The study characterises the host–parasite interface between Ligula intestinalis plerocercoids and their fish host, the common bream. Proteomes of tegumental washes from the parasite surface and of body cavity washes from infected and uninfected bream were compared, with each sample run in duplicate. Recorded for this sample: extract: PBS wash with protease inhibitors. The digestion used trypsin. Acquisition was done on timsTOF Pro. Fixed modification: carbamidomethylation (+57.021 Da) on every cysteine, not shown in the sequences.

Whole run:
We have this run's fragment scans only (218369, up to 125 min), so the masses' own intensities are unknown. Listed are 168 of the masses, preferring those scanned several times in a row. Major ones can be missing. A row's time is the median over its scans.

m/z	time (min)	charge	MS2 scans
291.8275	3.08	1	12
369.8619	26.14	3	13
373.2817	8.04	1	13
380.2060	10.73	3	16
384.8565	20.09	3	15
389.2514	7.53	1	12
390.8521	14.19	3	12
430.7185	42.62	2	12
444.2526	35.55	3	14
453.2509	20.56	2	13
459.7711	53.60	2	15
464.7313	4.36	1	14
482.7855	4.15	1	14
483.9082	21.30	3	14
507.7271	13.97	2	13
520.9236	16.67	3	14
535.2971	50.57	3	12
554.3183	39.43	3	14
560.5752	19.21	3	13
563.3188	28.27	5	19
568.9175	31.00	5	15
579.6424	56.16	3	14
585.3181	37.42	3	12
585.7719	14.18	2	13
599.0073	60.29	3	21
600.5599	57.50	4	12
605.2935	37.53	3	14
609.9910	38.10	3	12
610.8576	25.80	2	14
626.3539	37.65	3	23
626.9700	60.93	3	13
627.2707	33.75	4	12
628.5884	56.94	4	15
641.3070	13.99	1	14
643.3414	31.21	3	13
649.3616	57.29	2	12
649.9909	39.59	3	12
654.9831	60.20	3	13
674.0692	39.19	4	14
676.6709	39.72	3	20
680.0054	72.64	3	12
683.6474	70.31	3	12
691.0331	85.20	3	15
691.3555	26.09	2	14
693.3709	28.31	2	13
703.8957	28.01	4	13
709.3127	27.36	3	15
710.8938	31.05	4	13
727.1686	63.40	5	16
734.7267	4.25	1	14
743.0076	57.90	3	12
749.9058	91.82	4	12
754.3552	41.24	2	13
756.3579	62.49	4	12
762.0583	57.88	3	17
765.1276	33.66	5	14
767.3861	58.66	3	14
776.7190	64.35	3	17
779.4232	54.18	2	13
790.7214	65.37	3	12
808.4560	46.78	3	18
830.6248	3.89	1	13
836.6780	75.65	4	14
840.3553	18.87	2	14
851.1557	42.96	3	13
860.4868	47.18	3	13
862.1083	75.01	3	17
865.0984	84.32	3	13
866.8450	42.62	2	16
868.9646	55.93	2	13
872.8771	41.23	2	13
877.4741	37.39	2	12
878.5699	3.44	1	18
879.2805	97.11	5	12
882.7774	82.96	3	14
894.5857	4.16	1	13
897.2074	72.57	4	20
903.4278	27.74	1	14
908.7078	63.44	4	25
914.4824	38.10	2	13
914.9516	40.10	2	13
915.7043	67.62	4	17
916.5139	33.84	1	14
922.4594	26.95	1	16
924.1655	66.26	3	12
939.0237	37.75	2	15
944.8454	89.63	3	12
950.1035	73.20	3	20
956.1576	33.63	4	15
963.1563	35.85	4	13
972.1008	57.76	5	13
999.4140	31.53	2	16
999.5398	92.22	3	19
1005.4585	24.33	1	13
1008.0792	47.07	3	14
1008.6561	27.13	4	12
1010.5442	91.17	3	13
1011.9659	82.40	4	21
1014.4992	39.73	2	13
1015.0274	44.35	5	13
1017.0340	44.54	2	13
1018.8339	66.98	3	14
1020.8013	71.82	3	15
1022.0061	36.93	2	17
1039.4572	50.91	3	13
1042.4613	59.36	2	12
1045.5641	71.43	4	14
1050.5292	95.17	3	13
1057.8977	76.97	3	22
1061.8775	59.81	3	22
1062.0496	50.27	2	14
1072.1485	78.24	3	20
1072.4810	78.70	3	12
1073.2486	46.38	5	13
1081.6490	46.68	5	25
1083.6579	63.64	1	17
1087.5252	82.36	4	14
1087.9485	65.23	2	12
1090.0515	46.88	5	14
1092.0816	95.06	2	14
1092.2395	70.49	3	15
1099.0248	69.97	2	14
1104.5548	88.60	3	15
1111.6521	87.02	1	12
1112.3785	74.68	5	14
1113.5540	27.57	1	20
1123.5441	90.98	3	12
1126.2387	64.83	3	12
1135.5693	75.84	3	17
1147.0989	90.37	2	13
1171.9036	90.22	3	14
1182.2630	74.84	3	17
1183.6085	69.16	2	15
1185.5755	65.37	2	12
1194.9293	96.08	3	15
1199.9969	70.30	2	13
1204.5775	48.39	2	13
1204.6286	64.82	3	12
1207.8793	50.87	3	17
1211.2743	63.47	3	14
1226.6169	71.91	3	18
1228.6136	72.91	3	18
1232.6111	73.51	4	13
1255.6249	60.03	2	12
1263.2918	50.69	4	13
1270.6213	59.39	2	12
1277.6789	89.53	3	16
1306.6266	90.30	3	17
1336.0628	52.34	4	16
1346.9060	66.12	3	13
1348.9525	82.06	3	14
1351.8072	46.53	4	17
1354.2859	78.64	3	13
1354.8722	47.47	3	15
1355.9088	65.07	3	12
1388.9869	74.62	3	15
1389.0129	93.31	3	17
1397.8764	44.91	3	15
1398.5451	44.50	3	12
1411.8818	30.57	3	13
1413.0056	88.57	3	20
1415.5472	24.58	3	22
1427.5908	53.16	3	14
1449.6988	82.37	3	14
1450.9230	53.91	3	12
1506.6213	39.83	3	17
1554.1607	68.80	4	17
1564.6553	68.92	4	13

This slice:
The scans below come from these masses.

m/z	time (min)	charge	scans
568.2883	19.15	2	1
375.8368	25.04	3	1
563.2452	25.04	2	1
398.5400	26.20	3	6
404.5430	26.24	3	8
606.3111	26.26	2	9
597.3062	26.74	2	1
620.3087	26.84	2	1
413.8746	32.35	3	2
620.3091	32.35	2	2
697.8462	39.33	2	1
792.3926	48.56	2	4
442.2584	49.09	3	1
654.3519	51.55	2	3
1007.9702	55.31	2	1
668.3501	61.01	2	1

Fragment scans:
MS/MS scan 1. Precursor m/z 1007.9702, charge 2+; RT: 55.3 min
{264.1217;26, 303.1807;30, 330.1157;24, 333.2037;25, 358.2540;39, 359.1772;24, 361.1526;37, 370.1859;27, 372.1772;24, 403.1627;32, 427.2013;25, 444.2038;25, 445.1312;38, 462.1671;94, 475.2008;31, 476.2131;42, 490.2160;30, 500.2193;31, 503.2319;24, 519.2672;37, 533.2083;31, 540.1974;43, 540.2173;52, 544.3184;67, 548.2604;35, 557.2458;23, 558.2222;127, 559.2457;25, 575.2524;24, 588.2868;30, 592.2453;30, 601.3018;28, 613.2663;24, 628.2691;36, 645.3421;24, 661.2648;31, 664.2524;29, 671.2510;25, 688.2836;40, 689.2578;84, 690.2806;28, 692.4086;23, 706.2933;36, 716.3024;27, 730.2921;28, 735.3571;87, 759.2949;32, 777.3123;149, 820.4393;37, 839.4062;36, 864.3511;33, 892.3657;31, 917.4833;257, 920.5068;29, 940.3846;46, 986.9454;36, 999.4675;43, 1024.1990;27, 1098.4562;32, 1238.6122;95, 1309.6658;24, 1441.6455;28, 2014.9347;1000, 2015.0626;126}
Ranking:
1. AHEHIFGMVLMN(deam)DWSAR (prob. 15%)
2. AHEHIFGMVLMNDWSAR selected as M+1 (prob. 15%)
3. AHEHIFGMVIMNDWSAR selected as M+1 (prob. 15%)
4. something unlisted (prob. 55%)
Annotation (best match): 2014.93 p, 735.36 b6, 999.47 p-NH3^2, 519.27 y4, 839.41 y14^2, 475.20 b4, 588.29 b5

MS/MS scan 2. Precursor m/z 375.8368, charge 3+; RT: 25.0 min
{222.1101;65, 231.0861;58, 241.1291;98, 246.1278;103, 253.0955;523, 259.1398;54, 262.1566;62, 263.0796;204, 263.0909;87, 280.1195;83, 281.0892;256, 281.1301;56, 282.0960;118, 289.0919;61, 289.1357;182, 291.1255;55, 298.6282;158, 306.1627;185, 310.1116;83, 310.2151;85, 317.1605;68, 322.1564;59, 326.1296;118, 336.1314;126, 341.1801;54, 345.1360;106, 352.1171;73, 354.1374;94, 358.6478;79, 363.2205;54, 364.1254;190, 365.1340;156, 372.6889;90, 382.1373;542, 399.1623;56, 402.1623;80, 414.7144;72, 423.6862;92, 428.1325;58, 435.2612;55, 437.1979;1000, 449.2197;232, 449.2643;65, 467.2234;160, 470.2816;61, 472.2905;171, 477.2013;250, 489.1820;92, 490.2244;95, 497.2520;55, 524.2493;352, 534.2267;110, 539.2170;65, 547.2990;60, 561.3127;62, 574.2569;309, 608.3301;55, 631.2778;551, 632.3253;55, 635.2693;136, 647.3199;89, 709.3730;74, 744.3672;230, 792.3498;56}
Ranking:
1. (fo)-HDTLGHMMR (prob. 85%)
2. something unlisted (prob. 15%)
Annotation: 437.20 y3, 631.28 y5, 382.14 b3, 253.10 a2, 574.26 y4, 281.09 b2, 477.20 b4-H2O, 744.37 y6, 263.08 b2-H2O, 364.13 b3-H2O, 306.16 y2, 289.14 y2-NH3, 326.13 GHM internal, 534.23 b5-H2O, 354.14 a3, 372.69 y6^2, 263.09 MM internal

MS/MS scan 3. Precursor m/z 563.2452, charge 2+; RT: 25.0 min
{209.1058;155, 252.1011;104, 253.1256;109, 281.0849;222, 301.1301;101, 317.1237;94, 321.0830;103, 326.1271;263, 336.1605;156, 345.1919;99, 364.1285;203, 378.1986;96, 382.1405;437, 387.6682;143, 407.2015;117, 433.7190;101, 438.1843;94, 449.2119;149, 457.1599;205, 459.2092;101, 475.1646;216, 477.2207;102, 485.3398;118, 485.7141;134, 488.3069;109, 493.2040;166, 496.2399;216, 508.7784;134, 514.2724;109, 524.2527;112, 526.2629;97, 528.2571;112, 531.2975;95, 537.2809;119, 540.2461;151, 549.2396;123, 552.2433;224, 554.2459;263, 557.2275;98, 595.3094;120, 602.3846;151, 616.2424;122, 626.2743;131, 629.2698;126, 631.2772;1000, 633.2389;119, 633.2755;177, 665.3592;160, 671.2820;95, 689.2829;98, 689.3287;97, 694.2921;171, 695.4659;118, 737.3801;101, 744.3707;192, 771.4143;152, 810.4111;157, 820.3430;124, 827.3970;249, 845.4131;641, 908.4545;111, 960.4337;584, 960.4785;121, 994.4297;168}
The same neutral mass as scan 2, in a different charge state and at about the same time. The peaks in common include that scan's b2, b3, y5 and y6.
Ranking:
1. (fo)-HDTLGHMMR (prob. 85%)
2. something unlisted (prob. 15%)
Annotation: 631.28 y5, 845.41 y7, 960.43 y8, 382.14 b3, 326.13 GHM internal, 554.25 p-H2O^2, 827.40 y7-H2O, 552.24 b5, 281.08 b2, 364.13 b3-H2O, 744.37 y6, 820.34 b7, 557.23 y4-NH3, 671.28 b6-H2O

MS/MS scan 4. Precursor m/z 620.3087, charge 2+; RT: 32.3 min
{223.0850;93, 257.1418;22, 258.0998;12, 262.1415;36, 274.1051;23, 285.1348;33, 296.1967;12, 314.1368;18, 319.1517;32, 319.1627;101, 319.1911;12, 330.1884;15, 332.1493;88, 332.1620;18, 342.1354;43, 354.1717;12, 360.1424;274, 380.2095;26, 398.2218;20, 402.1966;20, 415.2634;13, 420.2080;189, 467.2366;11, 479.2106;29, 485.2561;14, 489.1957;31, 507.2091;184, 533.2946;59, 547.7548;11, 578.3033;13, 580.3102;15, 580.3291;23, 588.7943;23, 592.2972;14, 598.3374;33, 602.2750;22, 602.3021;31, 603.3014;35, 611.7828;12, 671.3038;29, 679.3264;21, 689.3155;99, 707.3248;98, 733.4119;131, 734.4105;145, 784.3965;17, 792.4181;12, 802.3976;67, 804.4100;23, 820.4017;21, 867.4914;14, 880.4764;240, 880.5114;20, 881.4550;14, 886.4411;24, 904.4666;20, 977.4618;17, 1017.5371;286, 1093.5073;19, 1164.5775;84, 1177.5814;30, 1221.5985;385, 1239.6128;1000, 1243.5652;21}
Ranking:
1. (fo)-GHHFLSITGDK (prob. 80%)
2. something unlisted (prob. 20%)
Annotation: 1239.61 p, 1017.54 y9, 360.14 b3, 880.48 y8, 420.21 y4, 507.21 b4, 733.41 y7, 319.16 y3, 689.32 b6-H2O, 707.32 b6, 223.09 b2, 332.15 a3, 802.40 b7-H2O, 533.29 y5, 342.14 b3-H2O, 262.14 y2, 603.30 y6-NH3, 285.13 HF internal, 489.20 b4-H2O, 274.11 TGD internal, 602.28 b5-H2O, 257.14 HF-CO internal, 820.40 b7, 402.20 y4-H2O, 398.22 HFL internal, 1093.51 b10, 354.17 b6^2, 792.42 a7

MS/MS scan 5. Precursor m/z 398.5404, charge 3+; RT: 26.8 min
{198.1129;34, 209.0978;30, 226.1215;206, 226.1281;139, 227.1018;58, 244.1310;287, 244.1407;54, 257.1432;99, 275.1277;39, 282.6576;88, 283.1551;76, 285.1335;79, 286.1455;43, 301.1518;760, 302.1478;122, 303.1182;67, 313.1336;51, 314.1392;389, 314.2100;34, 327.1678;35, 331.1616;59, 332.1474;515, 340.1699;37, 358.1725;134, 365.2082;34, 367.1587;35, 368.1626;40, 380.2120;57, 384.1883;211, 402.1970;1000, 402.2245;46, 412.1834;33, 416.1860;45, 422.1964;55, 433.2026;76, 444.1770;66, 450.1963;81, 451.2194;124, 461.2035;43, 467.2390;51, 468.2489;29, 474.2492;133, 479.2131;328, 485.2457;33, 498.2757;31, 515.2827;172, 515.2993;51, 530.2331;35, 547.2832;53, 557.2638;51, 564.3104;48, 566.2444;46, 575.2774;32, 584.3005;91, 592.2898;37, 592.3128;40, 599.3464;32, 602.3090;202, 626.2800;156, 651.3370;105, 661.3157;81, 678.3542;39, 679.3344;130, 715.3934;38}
Ranking:
1. GHHFLSITGD(-h2o)K (prob. 85%)
2. something unlisted (prob. 15%)
Annotation: 402.20 y4, 301.15 y3, 332.15 b3, 314.14 b3-H2O, 479.21 b4, 244.13 y2, 384.19 y4-H2O, 226.12 y2-H2O, 602.31 y6, 515.28 y5, 679.33 b6, 451.22 a4, 651.34 a6, 584.30 y6-H2O, 661.32 b6-H2O, 285.13 HF internal, 331.16 b6-H2O^2, 227.10 y2-NH3, 422.20 HHF internal, 461.20 b4-H2O, 275.13 HH internal, 715.39 y7, 340.17 b6^2, 592.29 b5, 314.21 LSI internal

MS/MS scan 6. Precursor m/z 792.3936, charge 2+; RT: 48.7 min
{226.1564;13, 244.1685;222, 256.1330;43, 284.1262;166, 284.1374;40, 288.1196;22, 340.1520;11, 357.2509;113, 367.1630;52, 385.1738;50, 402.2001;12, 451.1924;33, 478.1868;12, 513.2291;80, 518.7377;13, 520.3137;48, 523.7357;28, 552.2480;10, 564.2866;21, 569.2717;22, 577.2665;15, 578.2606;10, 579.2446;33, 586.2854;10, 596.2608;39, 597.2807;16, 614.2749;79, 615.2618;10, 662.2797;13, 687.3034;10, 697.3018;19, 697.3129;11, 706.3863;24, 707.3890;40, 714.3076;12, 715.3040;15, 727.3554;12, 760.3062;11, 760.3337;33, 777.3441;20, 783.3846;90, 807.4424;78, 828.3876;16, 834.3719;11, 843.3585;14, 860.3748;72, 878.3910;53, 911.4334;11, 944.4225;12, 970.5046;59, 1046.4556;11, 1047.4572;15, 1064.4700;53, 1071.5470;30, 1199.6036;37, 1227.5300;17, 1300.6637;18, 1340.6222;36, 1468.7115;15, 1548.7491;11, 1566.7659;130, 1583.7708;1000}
Ranking:
1. PGETQTYTWYLPK (prob. 99%)
Annotation: 1583.77 p, 244.17 y2, 284.13 b3, 357.25 y3, 783.38 p-H2O^2, 513.23 b5, 614.27 b6, 807.44 y6, 860.37 b8-H2O, 970.50 y7, 1064.47 b9, 878.39 b8, 367.16 b4-H2O, 385.17 b4, 520.31 y4, 256.13 a3, 596.26 b6-H2O, 1199.60 y9, 1340.62 b11, 1071.55 y8, 706.39 y5, 288.12 GET internal, 564.29 TWYL internal, 777.34 b7, 1300.66 y10, 1227.53 b10, 1468.71 y12-H2O, 1047.46 b9-NH3, 226.16 y2-H2O, 1046.46 b9-H2O, 760.31 b7-NH3, 552.25 TYTW internal, 586.29 a6

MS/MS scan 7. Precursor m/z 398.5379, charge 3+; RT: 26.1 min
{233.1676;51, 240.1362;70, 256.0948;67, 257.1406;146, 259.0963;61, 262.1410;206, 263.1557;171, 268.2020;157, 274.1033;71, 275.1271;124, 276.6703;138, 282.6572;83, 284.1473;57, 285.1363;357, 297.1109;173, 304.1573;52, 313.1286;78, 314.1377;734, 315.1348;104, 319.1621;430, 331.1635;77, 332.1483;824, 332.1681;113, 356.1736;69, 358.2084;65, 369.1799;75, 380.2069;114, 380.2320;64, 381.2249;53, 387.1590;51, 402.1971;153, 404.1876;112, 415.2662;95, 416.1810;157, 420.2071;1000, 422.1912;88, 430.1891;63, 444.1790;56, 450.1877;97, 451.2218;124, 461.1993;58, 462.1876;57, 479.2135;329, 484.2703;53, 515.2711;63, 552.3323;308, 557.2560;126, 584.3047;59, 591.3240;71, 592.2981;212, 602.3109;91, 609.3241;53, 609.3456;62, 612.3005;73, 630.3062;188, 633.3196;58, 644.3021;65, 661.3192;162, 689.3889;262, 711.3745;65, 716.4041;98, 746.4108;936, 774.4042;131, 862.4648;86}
The same precursor as scan 5. A modification may sit on another residue here, which would move the fragments between the two sites. Shared peaks include that scan's b3, b4, b5 and y6.
Ranking:
1. GHHFLS(-h2o)ITGDK (prob. 90%)
Annotation: 420.21 y4, 746.41 a7, 332.15 b3, 314.14 b3-H2O, 319.16 y3, 285.14 HF internal, 479.21 b4, 592.30 b5, 262.14 y2, 661.32 b6, 402.20 y4-H2O, 257.14 HF-CO internal, 774.40 b7, 275.13 HH internal, 451.22 a4, 602.31 y6, 422.19 HHF internal, 862.46 y8, 331.16 b6^2, 274.10 TGD internal, 256.09 TGD-H2O internal, 358.21 y7^2, 584.30 y6-H2O, 461.20 b4-H2O

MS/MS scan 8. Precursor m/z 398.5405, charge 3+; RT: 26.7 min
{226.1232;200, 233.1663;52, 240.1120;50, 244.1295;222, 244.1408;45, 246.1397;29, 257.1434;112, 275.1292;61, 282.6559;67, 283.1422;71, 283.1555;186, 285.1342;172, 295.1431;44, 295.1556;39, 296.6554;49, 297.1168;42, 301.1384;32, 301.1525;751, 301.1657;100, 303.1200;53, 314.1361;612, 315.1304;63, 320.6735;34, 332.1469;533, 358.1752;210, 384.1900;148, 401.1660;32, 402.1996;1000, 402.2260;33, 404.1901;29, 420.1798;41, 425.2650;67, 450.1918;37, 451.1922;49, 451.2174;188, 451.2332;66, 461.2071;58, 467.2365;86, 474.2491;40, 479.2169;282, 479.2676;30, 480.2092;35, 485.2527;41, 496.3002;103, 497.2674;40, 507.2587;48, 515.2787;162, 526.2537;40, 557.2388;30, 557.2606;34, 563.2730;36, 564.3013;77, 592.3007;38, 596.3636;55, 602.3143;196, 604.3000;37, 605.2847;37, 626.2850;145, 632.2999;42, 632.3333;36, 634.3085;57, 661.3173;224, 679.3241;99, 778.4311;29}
The same precursor as scan 5 and at about the same time. Shared peaks include scan 5's b4, b5, b6, y2, y3, y4, y5 and y6.
Ranking:
1. GHHFLSITGD(-h2o)K (prob. 85%)
2. something unlisted (prob. 15%)
Annotation: 402.20 y4, 301.15 y3, 314.14 b3-H2O, 332.15 b3, 479.22 b4, 661.32 b6-H2O, 244.13 y2, 602.31 y6, 285.13 HF internal, 515.28 y5, 384.19 y4-H2O, 679.32 b6, 564.30 a5, 283.14 y3-H2O, 461.21 b4-H2O, 240.11 b4^2, 296.66 b5^2, 485.25 HFLS internal, 497.27 y5-H2O, 592.30 b5

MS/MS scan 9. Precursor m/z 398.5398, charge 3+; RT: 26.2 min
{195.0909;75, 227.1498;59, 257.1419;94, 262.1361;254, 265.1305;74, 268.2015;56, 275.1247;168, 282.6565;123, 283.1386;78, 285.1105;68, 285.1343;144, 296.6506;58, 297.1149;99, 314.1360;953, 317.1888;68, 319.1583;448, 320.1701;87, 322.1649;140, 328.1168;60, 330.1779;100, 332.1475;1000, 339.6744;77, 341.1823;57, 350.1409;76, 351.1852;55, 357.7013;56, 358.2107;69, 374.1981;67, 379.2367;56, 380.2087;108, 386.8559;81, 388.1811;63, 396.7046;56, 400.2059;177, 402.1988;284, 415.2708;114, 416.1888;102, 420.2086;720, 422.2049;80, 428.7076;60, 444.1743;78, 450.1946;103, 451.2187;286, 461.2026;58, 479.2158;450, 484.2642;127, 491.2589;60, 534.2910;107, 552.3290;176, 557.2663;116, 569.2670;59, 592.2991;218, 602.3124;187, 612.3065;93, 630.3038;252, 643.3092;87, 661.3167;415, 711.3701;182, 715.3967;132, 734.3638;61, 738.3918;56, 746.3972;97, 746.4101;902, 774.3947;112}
The same precursor as scan 5. A modification may sit on another residue here, which would move the fragments between the two sites. Recurring here: scan 5's b3, b4, b5, y6 and y7.
Ranking:
1. GHHFLS(-h2o)ITGDK (prob. 90%)
Annotation: 332.15 b3, 314.14 b3-H2O, 746.41 a7, 420.21 y4, 479.22 b4, 319.16 y3, 661.32 b6, 451.22 a4, 402.20 y4-H2O, 262.14 y2, 592.30 b5, 602.31 y6, 275.12 HH internal, 285.13 HF internal, 322.16 b6-H2O^2, 715.40 y7, 774.39 b7, 330.18 FLS(-h2o) internal, 643.31 b6-H2O, 195.09 b2, 491.26 y9-H2O^2, 296.65 b5^2, 461.20 b4-H2O, 341.18 S(-h2o)ITG internal

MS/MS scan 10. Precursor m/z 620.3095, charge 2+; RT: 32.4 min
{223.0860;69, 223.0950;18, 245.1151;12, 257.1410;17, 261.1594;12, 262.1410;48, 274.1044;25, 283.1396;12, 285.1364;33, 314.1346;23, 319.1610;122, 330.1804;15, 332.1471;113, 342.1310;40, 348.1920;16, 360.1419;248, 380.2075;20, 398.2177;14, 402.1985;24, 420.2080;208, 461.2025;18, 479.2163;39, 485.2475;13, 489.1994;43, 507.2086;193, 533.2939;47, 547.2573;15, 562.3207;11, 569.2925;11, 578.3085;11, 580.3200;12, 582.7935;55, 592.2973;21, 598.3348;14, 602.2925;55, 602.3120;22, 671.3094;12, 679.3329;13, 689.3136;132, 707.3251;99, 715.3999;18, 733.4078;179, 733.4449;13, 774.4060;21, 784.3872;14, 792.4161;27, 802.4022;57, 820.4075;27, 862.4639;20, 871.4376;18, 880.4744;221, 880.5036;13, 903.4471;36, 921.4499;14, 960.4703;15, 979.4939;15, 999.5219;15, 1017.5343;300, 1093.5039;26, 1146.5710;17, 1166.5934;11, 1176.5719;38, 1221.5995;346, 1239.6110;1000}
Relative to scan 9, the neutral mass is about 46.01 Da heavier. Shared peaks include that scan's y2, y3 and y4. Moved by the same mass: that scan's b6 to 707.33, b7 to 820.41.
Ranking:
1. (fo)-GHHFLSITGDK (prob. 85%)
2. something unlisted (prob. 15%)
Annotation: 1239.61 p, 1017.53 y9, 360.14 b3, 880.47 y8, 420.21 y4, 507.21 b4, 733.41 y7, 689.31 b6-H2O, 319.16 y3, 332.15 a3, 707.33 b6, 802.40 b7-H2O, 262.14 y2, 533.29 y5, 489.20 b4-H2O, 342.13 b3-H2O, 479.22 a4, 903.45 b8-H2O, 285.14 HF internal, 820.41 b7, 792.42 a7, 1093.50 b10, 274.10 TGD internal, 402.20 y4-H2O, 602.31 y6-H2O, 862.46 y8-H2O, 715.40 y7-H2O, 257.14 HF-CO internal, 348.19 FLS internal, 999.52 y9-H2O, 330.18 FLS-H2O internal, 960.47 b9-H2O, 547.26 b10^2, 398.22 HFL internal, 921.45 b8, 679.33 a6, 485.25 HFLS internal, 261.16 FL internal, 245.12 y2-NH3, 569.29 y10-NH3^2

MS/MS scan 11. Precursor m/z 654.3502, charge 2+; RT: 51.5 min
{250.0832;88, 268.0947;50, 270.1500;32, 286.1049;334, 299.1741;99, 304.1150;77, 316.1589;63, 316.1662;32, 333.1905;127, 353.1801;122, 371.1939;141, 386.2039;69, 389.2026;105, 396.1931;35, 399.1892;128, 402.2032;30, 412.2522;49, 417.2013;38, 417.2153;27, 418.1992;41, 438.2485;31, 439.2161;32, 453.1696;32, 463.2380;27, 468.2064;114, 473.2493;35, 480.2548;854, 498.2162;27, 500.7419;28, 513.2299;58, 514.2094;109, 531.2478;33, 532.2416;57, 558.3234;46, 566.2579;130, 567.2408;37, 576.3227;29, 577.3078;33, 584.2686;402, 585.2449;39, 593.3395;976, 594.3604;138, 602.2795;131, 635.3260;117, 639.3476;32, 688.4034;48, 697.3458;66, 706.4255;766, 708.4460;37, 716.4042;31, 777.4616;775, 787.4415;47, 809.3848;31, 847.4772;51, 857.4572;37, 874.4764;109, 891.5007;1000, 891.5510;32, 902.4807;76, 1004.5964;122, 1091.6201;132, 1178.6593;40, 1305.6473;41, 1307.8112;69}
Ranking:
1. ESSINALIFTGR (prob. 99%)
Annotation: 891.50 y8, 593.34 y5, 480.25 y4, 777.46 y7, 706.43 y6, 584.27 b6-H2O, 286.10 b3-H2O, 1091.62 y10, 602.28 b6, 399.19 b4-H2O, 333.19 y3, 1004.60 y9, 514.21 b5-NH3, 874.48 y8-NH3, 389.20 a4, 299.17 INA internal, 304.12 b3, 386.20 SINA internal, 697.35 b7-H2O, 316.16 y3-NH3, 513.23 b5-H2O, 688.40 y6-H2O, 1178.66 y11, 585.24 b6-NH3, 417.20 b4, 531.25 b5, 576.32 y5-NH3, 463.24 y4-NH3

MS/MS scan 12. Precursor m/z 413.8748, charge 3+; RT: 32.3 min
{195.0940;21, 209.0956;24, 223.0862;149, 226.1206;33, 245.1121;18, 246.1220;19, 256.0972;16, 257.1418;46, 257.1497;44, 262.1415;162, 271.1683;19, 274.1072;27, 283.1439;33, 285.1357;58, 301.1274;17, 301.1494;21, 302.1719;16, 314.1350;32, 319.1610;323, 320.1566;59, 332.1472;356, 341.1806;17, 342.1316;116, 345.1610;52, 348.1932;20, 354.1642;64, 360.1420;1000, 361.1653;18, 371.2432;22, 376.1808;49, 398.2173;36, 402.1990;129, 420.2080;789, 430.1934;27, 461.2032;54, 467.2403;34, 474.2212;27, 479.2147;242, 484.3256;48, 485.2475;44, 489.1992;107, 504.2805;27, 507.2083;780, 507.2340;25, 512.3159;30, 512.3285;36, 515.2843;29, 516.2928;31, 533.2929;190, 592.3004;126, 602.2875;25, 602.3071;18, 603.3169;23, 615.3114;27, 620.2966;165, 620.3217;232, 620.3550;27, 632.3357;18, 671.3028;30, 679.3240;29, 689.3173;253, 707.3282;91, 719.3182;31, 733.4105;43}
The same neutral mass as scan 10, at another charge and at about the same time. Recurring here: that scan's b3, b4, b6, y2, y3, y4, y5 and y7.
Ranking:
1. (fo)-GHHFLSITGDK (prob. 90%)
Annotation: 360.14 b3, 420.21 y4, 507.21 b4, 332.15 a3, 319.16 y3, 689.32 b6-H2O, 479.21 a4, 620.32 y6, 533.29 y5, 620.30 b5, 262.14 y2, 223.09 b2, 402.20 y4-H2O, 592.30 a5, 342.13 b3-H2O, 489.20 b4-H2O, 707.33 b6, 354.16 b6^2, 285.14 HF internal, 345.16 b6-H2O^2, 257.14 HF-CO internal, 485.25 HFLS internal, 733.41 y7, 398.22 HFL internal, 515.28 y5-H2O, 602.29 b5-H2O, 301.15 y3-H2O, 348.19 FLS internal, 602.31 y6-H2O, 245.11 y2-NH3, 302.17 SIT internal

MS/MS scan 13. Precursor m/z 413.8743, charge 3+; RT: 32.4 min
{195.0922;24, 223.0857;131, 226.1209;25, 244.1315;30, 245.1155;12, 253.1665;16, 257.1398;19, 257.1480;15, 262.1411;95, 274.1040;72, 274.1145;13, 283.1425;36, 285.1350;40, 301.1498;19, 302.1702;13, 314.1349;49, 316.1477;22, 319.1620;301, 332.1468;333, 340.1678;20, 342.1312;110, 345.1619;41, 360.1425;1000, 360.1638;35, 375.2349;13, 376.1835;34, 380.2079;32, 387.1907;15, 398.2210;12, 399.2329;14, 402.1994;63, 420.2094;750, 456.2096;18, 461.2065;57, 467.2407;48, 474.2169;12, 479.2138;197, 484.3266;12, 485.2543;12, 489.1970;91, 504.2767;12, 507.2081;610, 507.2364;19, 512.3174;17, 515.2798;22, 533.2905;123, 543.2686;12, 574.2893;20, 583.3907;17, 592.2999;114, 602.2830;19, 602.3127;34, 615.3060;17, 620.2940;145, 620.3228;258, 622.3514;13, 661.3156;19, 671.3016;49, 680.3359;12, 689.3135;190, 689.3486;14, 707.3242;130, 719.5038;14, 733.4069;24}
The same precursor as scan 12 and at about the same time. Recurring here: scan 12's b5, b6, y2, y3, y4, y5, y6 and y7.
Ranking:
1. (fo)-GHHFLSITGDK (prob. 90%)
Annotation: 360.14 b3, 420.21 y4, 507.21 b4, 332.15 a3, 319.16 y3, 620.32 y6, 479.21 a4, 689.31 b6-H2O, 620.29 b5, 223.09 b2, 707.32 b6, 533.29 y5, 592.30 a5, 342.13 b3-H2O, 262.14 y2, 489.20 b4-H2O, 274.10 TGD internal, 402.20 y4-H2O, 345.16 b6-H2O^2, 285.14 HF internal, 602.31 y6-H2O, 244.13 y2-H2O, 733.41 y7, 515.28 y5-H2O, 301.15 y3-H2O, 602.28 b5-H2O, 257.14 HF-CO internal, 387.19 ITGD internal, 302.17 SIT internal, 398.22 HFL internal, 485.25 HFLS internal, 245.12 y2-NH3

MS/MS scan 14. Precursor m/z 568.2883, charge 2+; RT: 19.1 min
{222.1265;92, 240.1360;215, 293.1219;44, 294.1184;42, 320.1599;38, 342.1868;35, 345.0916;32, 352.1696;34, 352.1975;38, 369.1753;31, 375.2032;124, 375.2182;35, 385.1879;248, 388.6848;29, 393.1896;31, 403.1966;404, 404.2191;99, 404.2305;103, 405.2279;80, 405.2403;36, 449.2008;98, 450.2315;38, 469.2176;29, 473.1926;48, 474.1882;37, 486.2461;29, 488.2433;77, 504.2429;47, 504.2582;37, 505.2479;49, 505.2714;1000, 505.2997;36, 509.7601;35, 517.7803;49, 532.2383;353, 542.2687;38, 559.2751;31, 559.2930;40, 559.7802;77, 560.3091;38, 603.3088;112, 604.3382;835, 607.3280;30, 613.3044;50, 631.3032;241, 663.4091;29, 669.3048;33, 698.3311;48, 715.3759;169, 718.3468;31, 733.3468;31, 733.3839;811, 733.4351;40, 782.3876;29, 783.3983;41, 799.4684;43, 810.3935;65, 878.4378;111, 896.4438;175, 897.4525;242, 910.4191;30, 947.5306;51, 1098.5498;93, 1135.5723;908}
Ranking:
1. (pyro)-QKYEVTTQR (prob. 99%)
Annotation: 505.27 y4, 1135.57 p, 604.34 y5, 733.38 y6, 403.20 b3, 532.24 b4, 385.19 b3-H2O, 631.30 b5, 240.14 b2, 896.44 y7, 715.38 y6-H2O, 375.20 a3, 603.31 a5, 878.44 y7-H2O, 404.23 y3, 222.13 b2-H2O, 559.78 p-NH3^2, 488.24 y4-NH3, 613.30 b5-H2O, 504.24 a4, 504.26 y8-NH3^2

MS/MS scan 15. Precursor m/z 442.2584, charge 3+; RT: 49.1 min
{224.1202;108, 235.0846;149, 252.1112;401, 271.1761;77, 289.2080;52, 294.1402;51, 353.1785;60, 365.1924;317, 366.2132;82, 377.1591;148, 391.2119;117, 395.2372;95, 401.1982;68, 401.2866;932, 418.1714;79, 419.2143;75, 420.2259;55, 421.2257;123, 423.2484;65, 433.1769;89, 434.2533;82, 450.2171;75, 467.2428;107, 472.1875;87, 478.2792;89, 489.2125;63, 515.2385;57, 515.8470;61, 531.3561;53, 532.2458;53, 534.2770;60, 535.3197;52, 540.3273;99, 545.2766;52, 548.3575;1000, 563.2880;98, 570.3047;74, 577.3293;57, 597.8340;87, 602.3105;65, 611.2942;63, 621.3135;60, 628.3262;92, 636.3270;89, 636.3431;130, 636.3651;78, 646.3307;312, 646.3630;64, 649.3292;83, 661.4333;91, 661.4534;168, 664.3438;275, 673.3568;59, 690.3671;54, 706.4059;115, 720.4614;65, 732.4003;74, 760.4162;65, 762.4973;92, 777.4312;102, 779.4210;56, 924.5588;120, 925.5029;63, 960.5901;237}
Ranking:
1. INHPTTLFLLR (prob. 99%)
Annotation: 548.36 y4, 401.29 y3, 252.11 NH internal, 365.19 b3, 646.33 b6-H2O, 664.34 b6, 960.59 y8, 777.43 b7, 540.33 y9-H2O^2, 563.29 b5, 762.50 y6, 661.43 y5, 597.83 y10-NH3^2, 271.18 y2-NH3, 545.28 b5-H2O

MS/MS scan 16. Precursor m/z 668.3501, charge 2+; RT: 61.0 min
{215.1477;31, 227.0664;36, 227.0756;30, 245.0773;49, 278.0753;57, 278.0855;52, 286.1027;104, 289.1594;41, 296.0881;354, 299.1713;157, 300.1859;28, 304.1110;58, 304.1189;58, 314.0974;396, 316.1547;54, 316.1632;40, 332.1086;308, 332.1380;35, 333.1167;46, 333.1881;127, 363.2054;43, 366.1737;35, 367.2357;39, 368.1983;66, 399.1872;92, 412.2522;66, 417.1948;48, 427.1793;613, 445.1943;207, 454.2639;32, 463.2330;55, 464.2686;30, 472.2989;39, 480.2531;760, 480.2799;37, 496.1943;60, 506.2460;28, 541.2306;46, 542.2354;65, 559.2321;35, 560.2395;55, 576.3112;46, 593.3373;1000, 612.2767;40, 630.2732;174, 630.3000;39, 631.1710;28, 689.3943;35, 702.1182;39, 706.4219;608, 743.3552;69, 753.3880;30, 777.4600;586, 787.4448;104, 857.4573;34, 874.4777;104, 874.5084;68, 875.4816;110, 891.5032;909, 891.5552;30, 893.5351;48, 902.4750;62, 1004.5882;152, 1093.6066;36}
Against scan 11, the neutral mass is about 28.00 Da heavier. Shared peaks include scan 11's y3, y4, y5, y6, y7, y8 and y9. Shifted by that mass: scan 11's b3 to 332.11, b4 to 445.19, b6 to 630.27.
Ranking:
1. (fo)-ESSINALIFTGR (prob. 85%)
2. something unlisted (prob. 15%)
Annotation: 593.34 y5, 891.50 y8, 480.25 y4, 427.18 b4-H2O, 706.42 y6, 777.46 y7, 314.10 b3-H2O, 332.11 b3, 445.19 b4, 630.27 b6, 299.17 INA internal, 1004.59 y9, 333.19 y3, 875.48 y8-NH3 M+1, 874.48 y8-NH3, 743.36 b7, 412.25 INAL internal, 304.11 a3, 463.23 y4-NH3, 245.08 b2, 417.19 a4, 541.23 b5-H2O, 576.31 y5-NH3, 316.16 y3-NH3, 227.07 b2-H2O, 689.39 y6-NH3, 559.23 b5

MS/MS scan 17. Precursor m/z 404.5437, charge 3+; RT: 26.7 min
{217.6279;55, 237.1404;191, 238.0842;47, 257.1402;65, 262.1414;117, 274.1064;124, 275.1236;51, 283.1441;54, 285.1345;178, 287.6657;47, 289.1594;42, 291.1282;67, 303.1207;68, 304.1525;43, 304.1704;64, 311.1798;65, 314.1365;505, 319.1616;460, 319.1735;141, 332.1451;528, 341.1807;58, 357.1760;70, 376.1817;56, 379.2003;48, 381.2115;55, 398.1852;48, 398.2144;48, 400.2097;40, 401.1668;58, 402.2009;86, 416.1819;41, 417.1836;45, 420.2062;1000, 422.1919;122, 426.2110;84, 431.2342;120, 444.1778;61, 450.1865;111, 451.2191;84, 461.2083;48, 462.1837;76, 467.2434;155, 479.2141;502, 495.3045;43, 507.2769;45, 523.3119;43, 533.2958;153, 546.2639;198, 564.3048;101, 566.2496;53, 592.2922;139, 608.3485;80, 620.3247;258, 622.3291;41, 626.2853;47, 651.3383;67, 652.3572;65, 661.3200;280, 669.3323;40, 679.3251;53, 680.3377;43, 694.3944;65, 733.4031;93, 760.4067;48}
Against scan 8, this peptide measures about 18.01 Da heavier. Recurring here: that scan's b3, b4, b5 and b6. Moved by the same mass: scan 8's y2 to 262.14, y3 to 319.16, y4 to 420.21, y5 to 533.30, y6 to 620.32.
Ranking:
1. GHHFLSITGDK (prob. 99%)
Annotation: 420.21 y4, 332.15 b3, 314.14 b3-H2O, 479.21 b4, 319.16 y3, 661.32 b6-H2O, 620.32 y6, 285.13 HF internal, 533.30 y5, 592.29 b5, 422.19 HHF internal, 262.14 y2, 564.30 a5, 733.40 y7, 402.20 y4-H2O, 451.22 a4, 651.34 a6, 257.14 HF-CO internal, 679.33 b6, 275.12 HH internal, 398.21 HFL internal, 461.21 b4-H2O, 304.15 a3

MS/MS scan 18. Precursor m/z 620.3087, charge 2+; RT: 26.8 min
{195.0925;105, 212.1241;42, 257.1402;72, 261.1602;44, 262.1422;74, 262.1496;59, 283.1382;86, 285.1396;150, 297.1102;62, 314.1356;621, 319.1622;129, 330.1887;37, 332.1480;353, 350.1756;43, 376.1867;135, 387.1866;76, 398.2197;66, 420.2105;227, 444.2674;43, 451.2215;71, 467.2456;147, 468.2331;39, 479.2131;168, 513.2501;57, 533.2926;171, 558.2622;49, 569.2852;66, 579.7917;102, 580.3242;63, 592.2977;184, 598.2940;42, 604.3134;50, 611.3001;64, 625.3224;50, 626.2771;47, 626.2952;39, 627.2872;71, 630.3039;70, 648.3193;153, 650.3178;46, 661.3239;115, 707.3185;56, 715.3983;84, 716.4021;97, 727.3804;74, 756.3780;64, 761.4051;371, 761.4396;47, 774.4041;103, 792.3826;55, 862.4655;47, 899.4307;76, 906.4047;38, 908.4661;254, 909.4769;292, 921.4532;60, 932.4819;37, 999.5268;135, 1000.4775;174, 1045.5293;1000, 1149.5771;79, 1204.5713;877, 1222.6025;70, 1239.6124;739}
Same neutral mass as scan 12, at another charge, but 6 min earlier. A modification may sit on another residue here, which would move the fragments between the two sites. Shared peaks include scan 12's b6, y2, y3, y4 and y5.
Ranking:
1. GHHFLS(fo)ITGDK (prob. 90%)
Annotation: 1045.53 y9, 1239.61 p, 314.14 b3-H2O, 761.41 y7, 332.15 b3, 909.48 y8 M+1, 908.47 y8, 420.21 y4, 592.30 b5, 533.29 y5, 479.21 b4, 648.32 y6, 376.19 FLS(fo) internal, 319.16 y3, 387.19 S(fo)ITG internal, 262.14 y2, 451.22 a4, 630.30 y6-H2O, 398.22 HFL internal, 611.30 p-H2O^2, 921.45 b8, 707.32 b6, 261.16 FL internal

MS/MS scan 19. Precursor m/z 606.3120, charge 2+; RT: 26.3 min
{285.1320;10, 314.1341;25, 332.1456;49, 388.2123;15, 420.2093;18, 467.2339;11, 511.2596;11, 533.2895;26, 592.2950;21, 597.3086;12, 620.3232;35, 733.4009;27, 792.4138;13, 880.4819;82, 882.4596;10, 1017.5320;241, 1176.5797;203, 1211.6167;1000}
The same neutral mass as scan 17, at another charge and at about the same time. Recurring here: scan 17's b3, b5, y4, y5, y6 and y7.
Ranking:
1. GHHFLSITGDK (prob. 99%)
Annotation: 1211.62 p, 1017.53 y9, 880.48 y8, 332.15 b3, 620.32 y6, 733.40 y7, 533.29 y5, 314.13 b3-H2O, 592.30 b5, 420.21 y4, 792.41 b7, 597.31 p-H2O^2

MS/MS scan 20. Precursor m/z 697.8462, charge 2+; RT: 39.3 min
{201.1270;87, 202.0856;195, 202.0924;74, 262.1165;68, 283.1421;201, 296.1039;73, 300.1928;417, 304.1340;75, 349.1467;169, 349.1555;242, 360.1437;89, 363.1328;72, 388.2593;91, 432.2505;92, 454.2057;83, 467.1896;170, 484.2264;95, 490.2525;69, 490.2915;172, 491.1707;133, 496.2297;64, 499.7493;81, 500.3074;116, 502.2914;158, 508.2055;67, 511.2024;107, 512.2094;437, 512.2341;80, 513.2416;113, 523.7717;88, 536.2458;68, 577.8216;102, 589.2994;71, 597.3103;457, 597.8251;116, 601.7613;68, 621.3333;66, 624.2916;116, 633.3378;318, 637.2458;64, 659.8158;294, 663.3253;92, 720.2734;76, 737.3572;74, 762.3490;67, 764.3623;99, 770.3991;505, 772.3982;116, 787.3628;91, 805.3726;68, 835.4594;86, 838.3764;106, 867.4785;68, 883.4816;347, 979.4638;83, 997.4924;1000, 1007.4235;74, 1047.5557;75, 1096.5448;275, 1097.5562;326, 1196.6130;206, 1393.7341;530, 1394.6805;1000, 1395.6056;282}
Ranking:
1. SNFYLHMNQLK (prob. 99%)
Annotation: 1394.68 p, 770.40 y6, 597.31 y9^2, 512.21 b4, 883.48 y7, 633.34 y5, 202.09 b2, 349.15 b3, 502.29 y4, 511.20 HMNQ internal, 388.26 y3, 523.77 y8^2, 1007.42 b8, 762.35 b6, 496.23 LHMN internal

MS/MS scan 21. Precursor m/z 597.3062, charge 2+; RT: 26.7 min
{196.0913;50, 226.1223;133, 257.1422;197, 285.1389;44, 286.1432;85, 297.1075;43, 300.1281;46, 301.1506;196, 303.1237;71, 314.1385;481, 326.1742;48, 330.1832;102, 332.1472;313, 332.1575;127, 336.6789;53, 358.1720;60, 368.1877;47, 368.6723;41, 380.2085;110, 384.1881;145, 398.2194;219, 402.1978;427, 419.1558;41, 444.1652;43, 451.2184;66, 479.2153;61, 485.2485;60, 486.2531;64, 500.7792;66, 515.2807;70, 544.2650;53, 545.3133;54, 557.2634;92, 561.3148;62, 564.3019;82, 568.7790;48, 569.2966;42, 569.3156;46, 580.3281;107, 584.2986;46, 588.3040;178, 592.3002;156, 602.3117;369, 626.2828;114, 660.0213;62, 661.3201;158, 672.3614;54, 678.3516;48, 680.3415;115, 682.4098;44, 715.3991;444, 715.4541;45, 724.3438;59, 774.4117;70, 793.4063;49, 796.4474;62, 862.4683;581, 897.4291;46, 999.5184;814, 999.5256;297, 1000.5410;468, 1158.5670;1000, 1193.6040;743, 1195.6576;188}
The same neutral mass as scan 9, in a different charge state. A modification may sit on another residue here, which would move the fragments between the two sites. The peaks in common include that scan's b3, b4, b5, y6 and y7.
Ranking:
1. GHHFLSITGD(-h2o)K (prob. 80%)
2. GHHFLSIT(-h2o)GDK (prob. 5%)
Annotation (best match): 1193.60 p, 862.47 y8, 314.14 b3-H2O, 715.40 y7, 402.20 y4, 602.31 y6, 332.15 b3, 999.53 y9, 398.22 HFL internal, 301.15 y3, 588.30 p-H2O^2, 661.32 b6-H2O, 592.30 b5, 384.19 y4-H2O, 564.30 a5, 515.28 y5, 774.41 b7-H2O, 451.22 a4, 479.22 b4, 485.25 HFLS internal, 584.30 y6-H2O

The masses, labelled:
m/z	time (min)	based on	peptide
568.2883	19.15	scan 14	(pyro)-QKYEVTTQR
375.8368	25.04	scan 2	(fo)-HDTLGHMMR
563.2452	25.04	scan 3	(fo)-HDTLGHMMR
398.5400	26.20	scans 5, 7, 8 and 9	GHHFLS(-h2o)ITGDK
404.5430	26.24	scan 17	GHHFLSITGDK
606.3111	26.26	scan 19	GHHFLSITGDK
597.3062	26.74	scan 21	GHHFLSITGD(-h2o)K (site uncertain)
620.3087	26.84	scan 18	GHHFLS(fo)ITGDK
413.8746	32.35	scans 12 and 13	(fo)-GHHFLSITGDK
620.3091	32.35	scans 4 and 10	(fo)-GHHFLSITGDK
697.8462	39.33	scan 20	SNFYLHMNQLK
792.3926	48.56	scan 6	PGETQTYTWYLPK
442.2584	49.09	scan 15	INHPTTLFLLR
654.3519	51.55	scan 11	ESSINALIFTGR
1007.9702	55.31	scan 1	AHEHIFGMVLMN(deam)DWSAR (only a guess)
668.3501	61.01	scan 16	(fo)-ESSINALIFTGR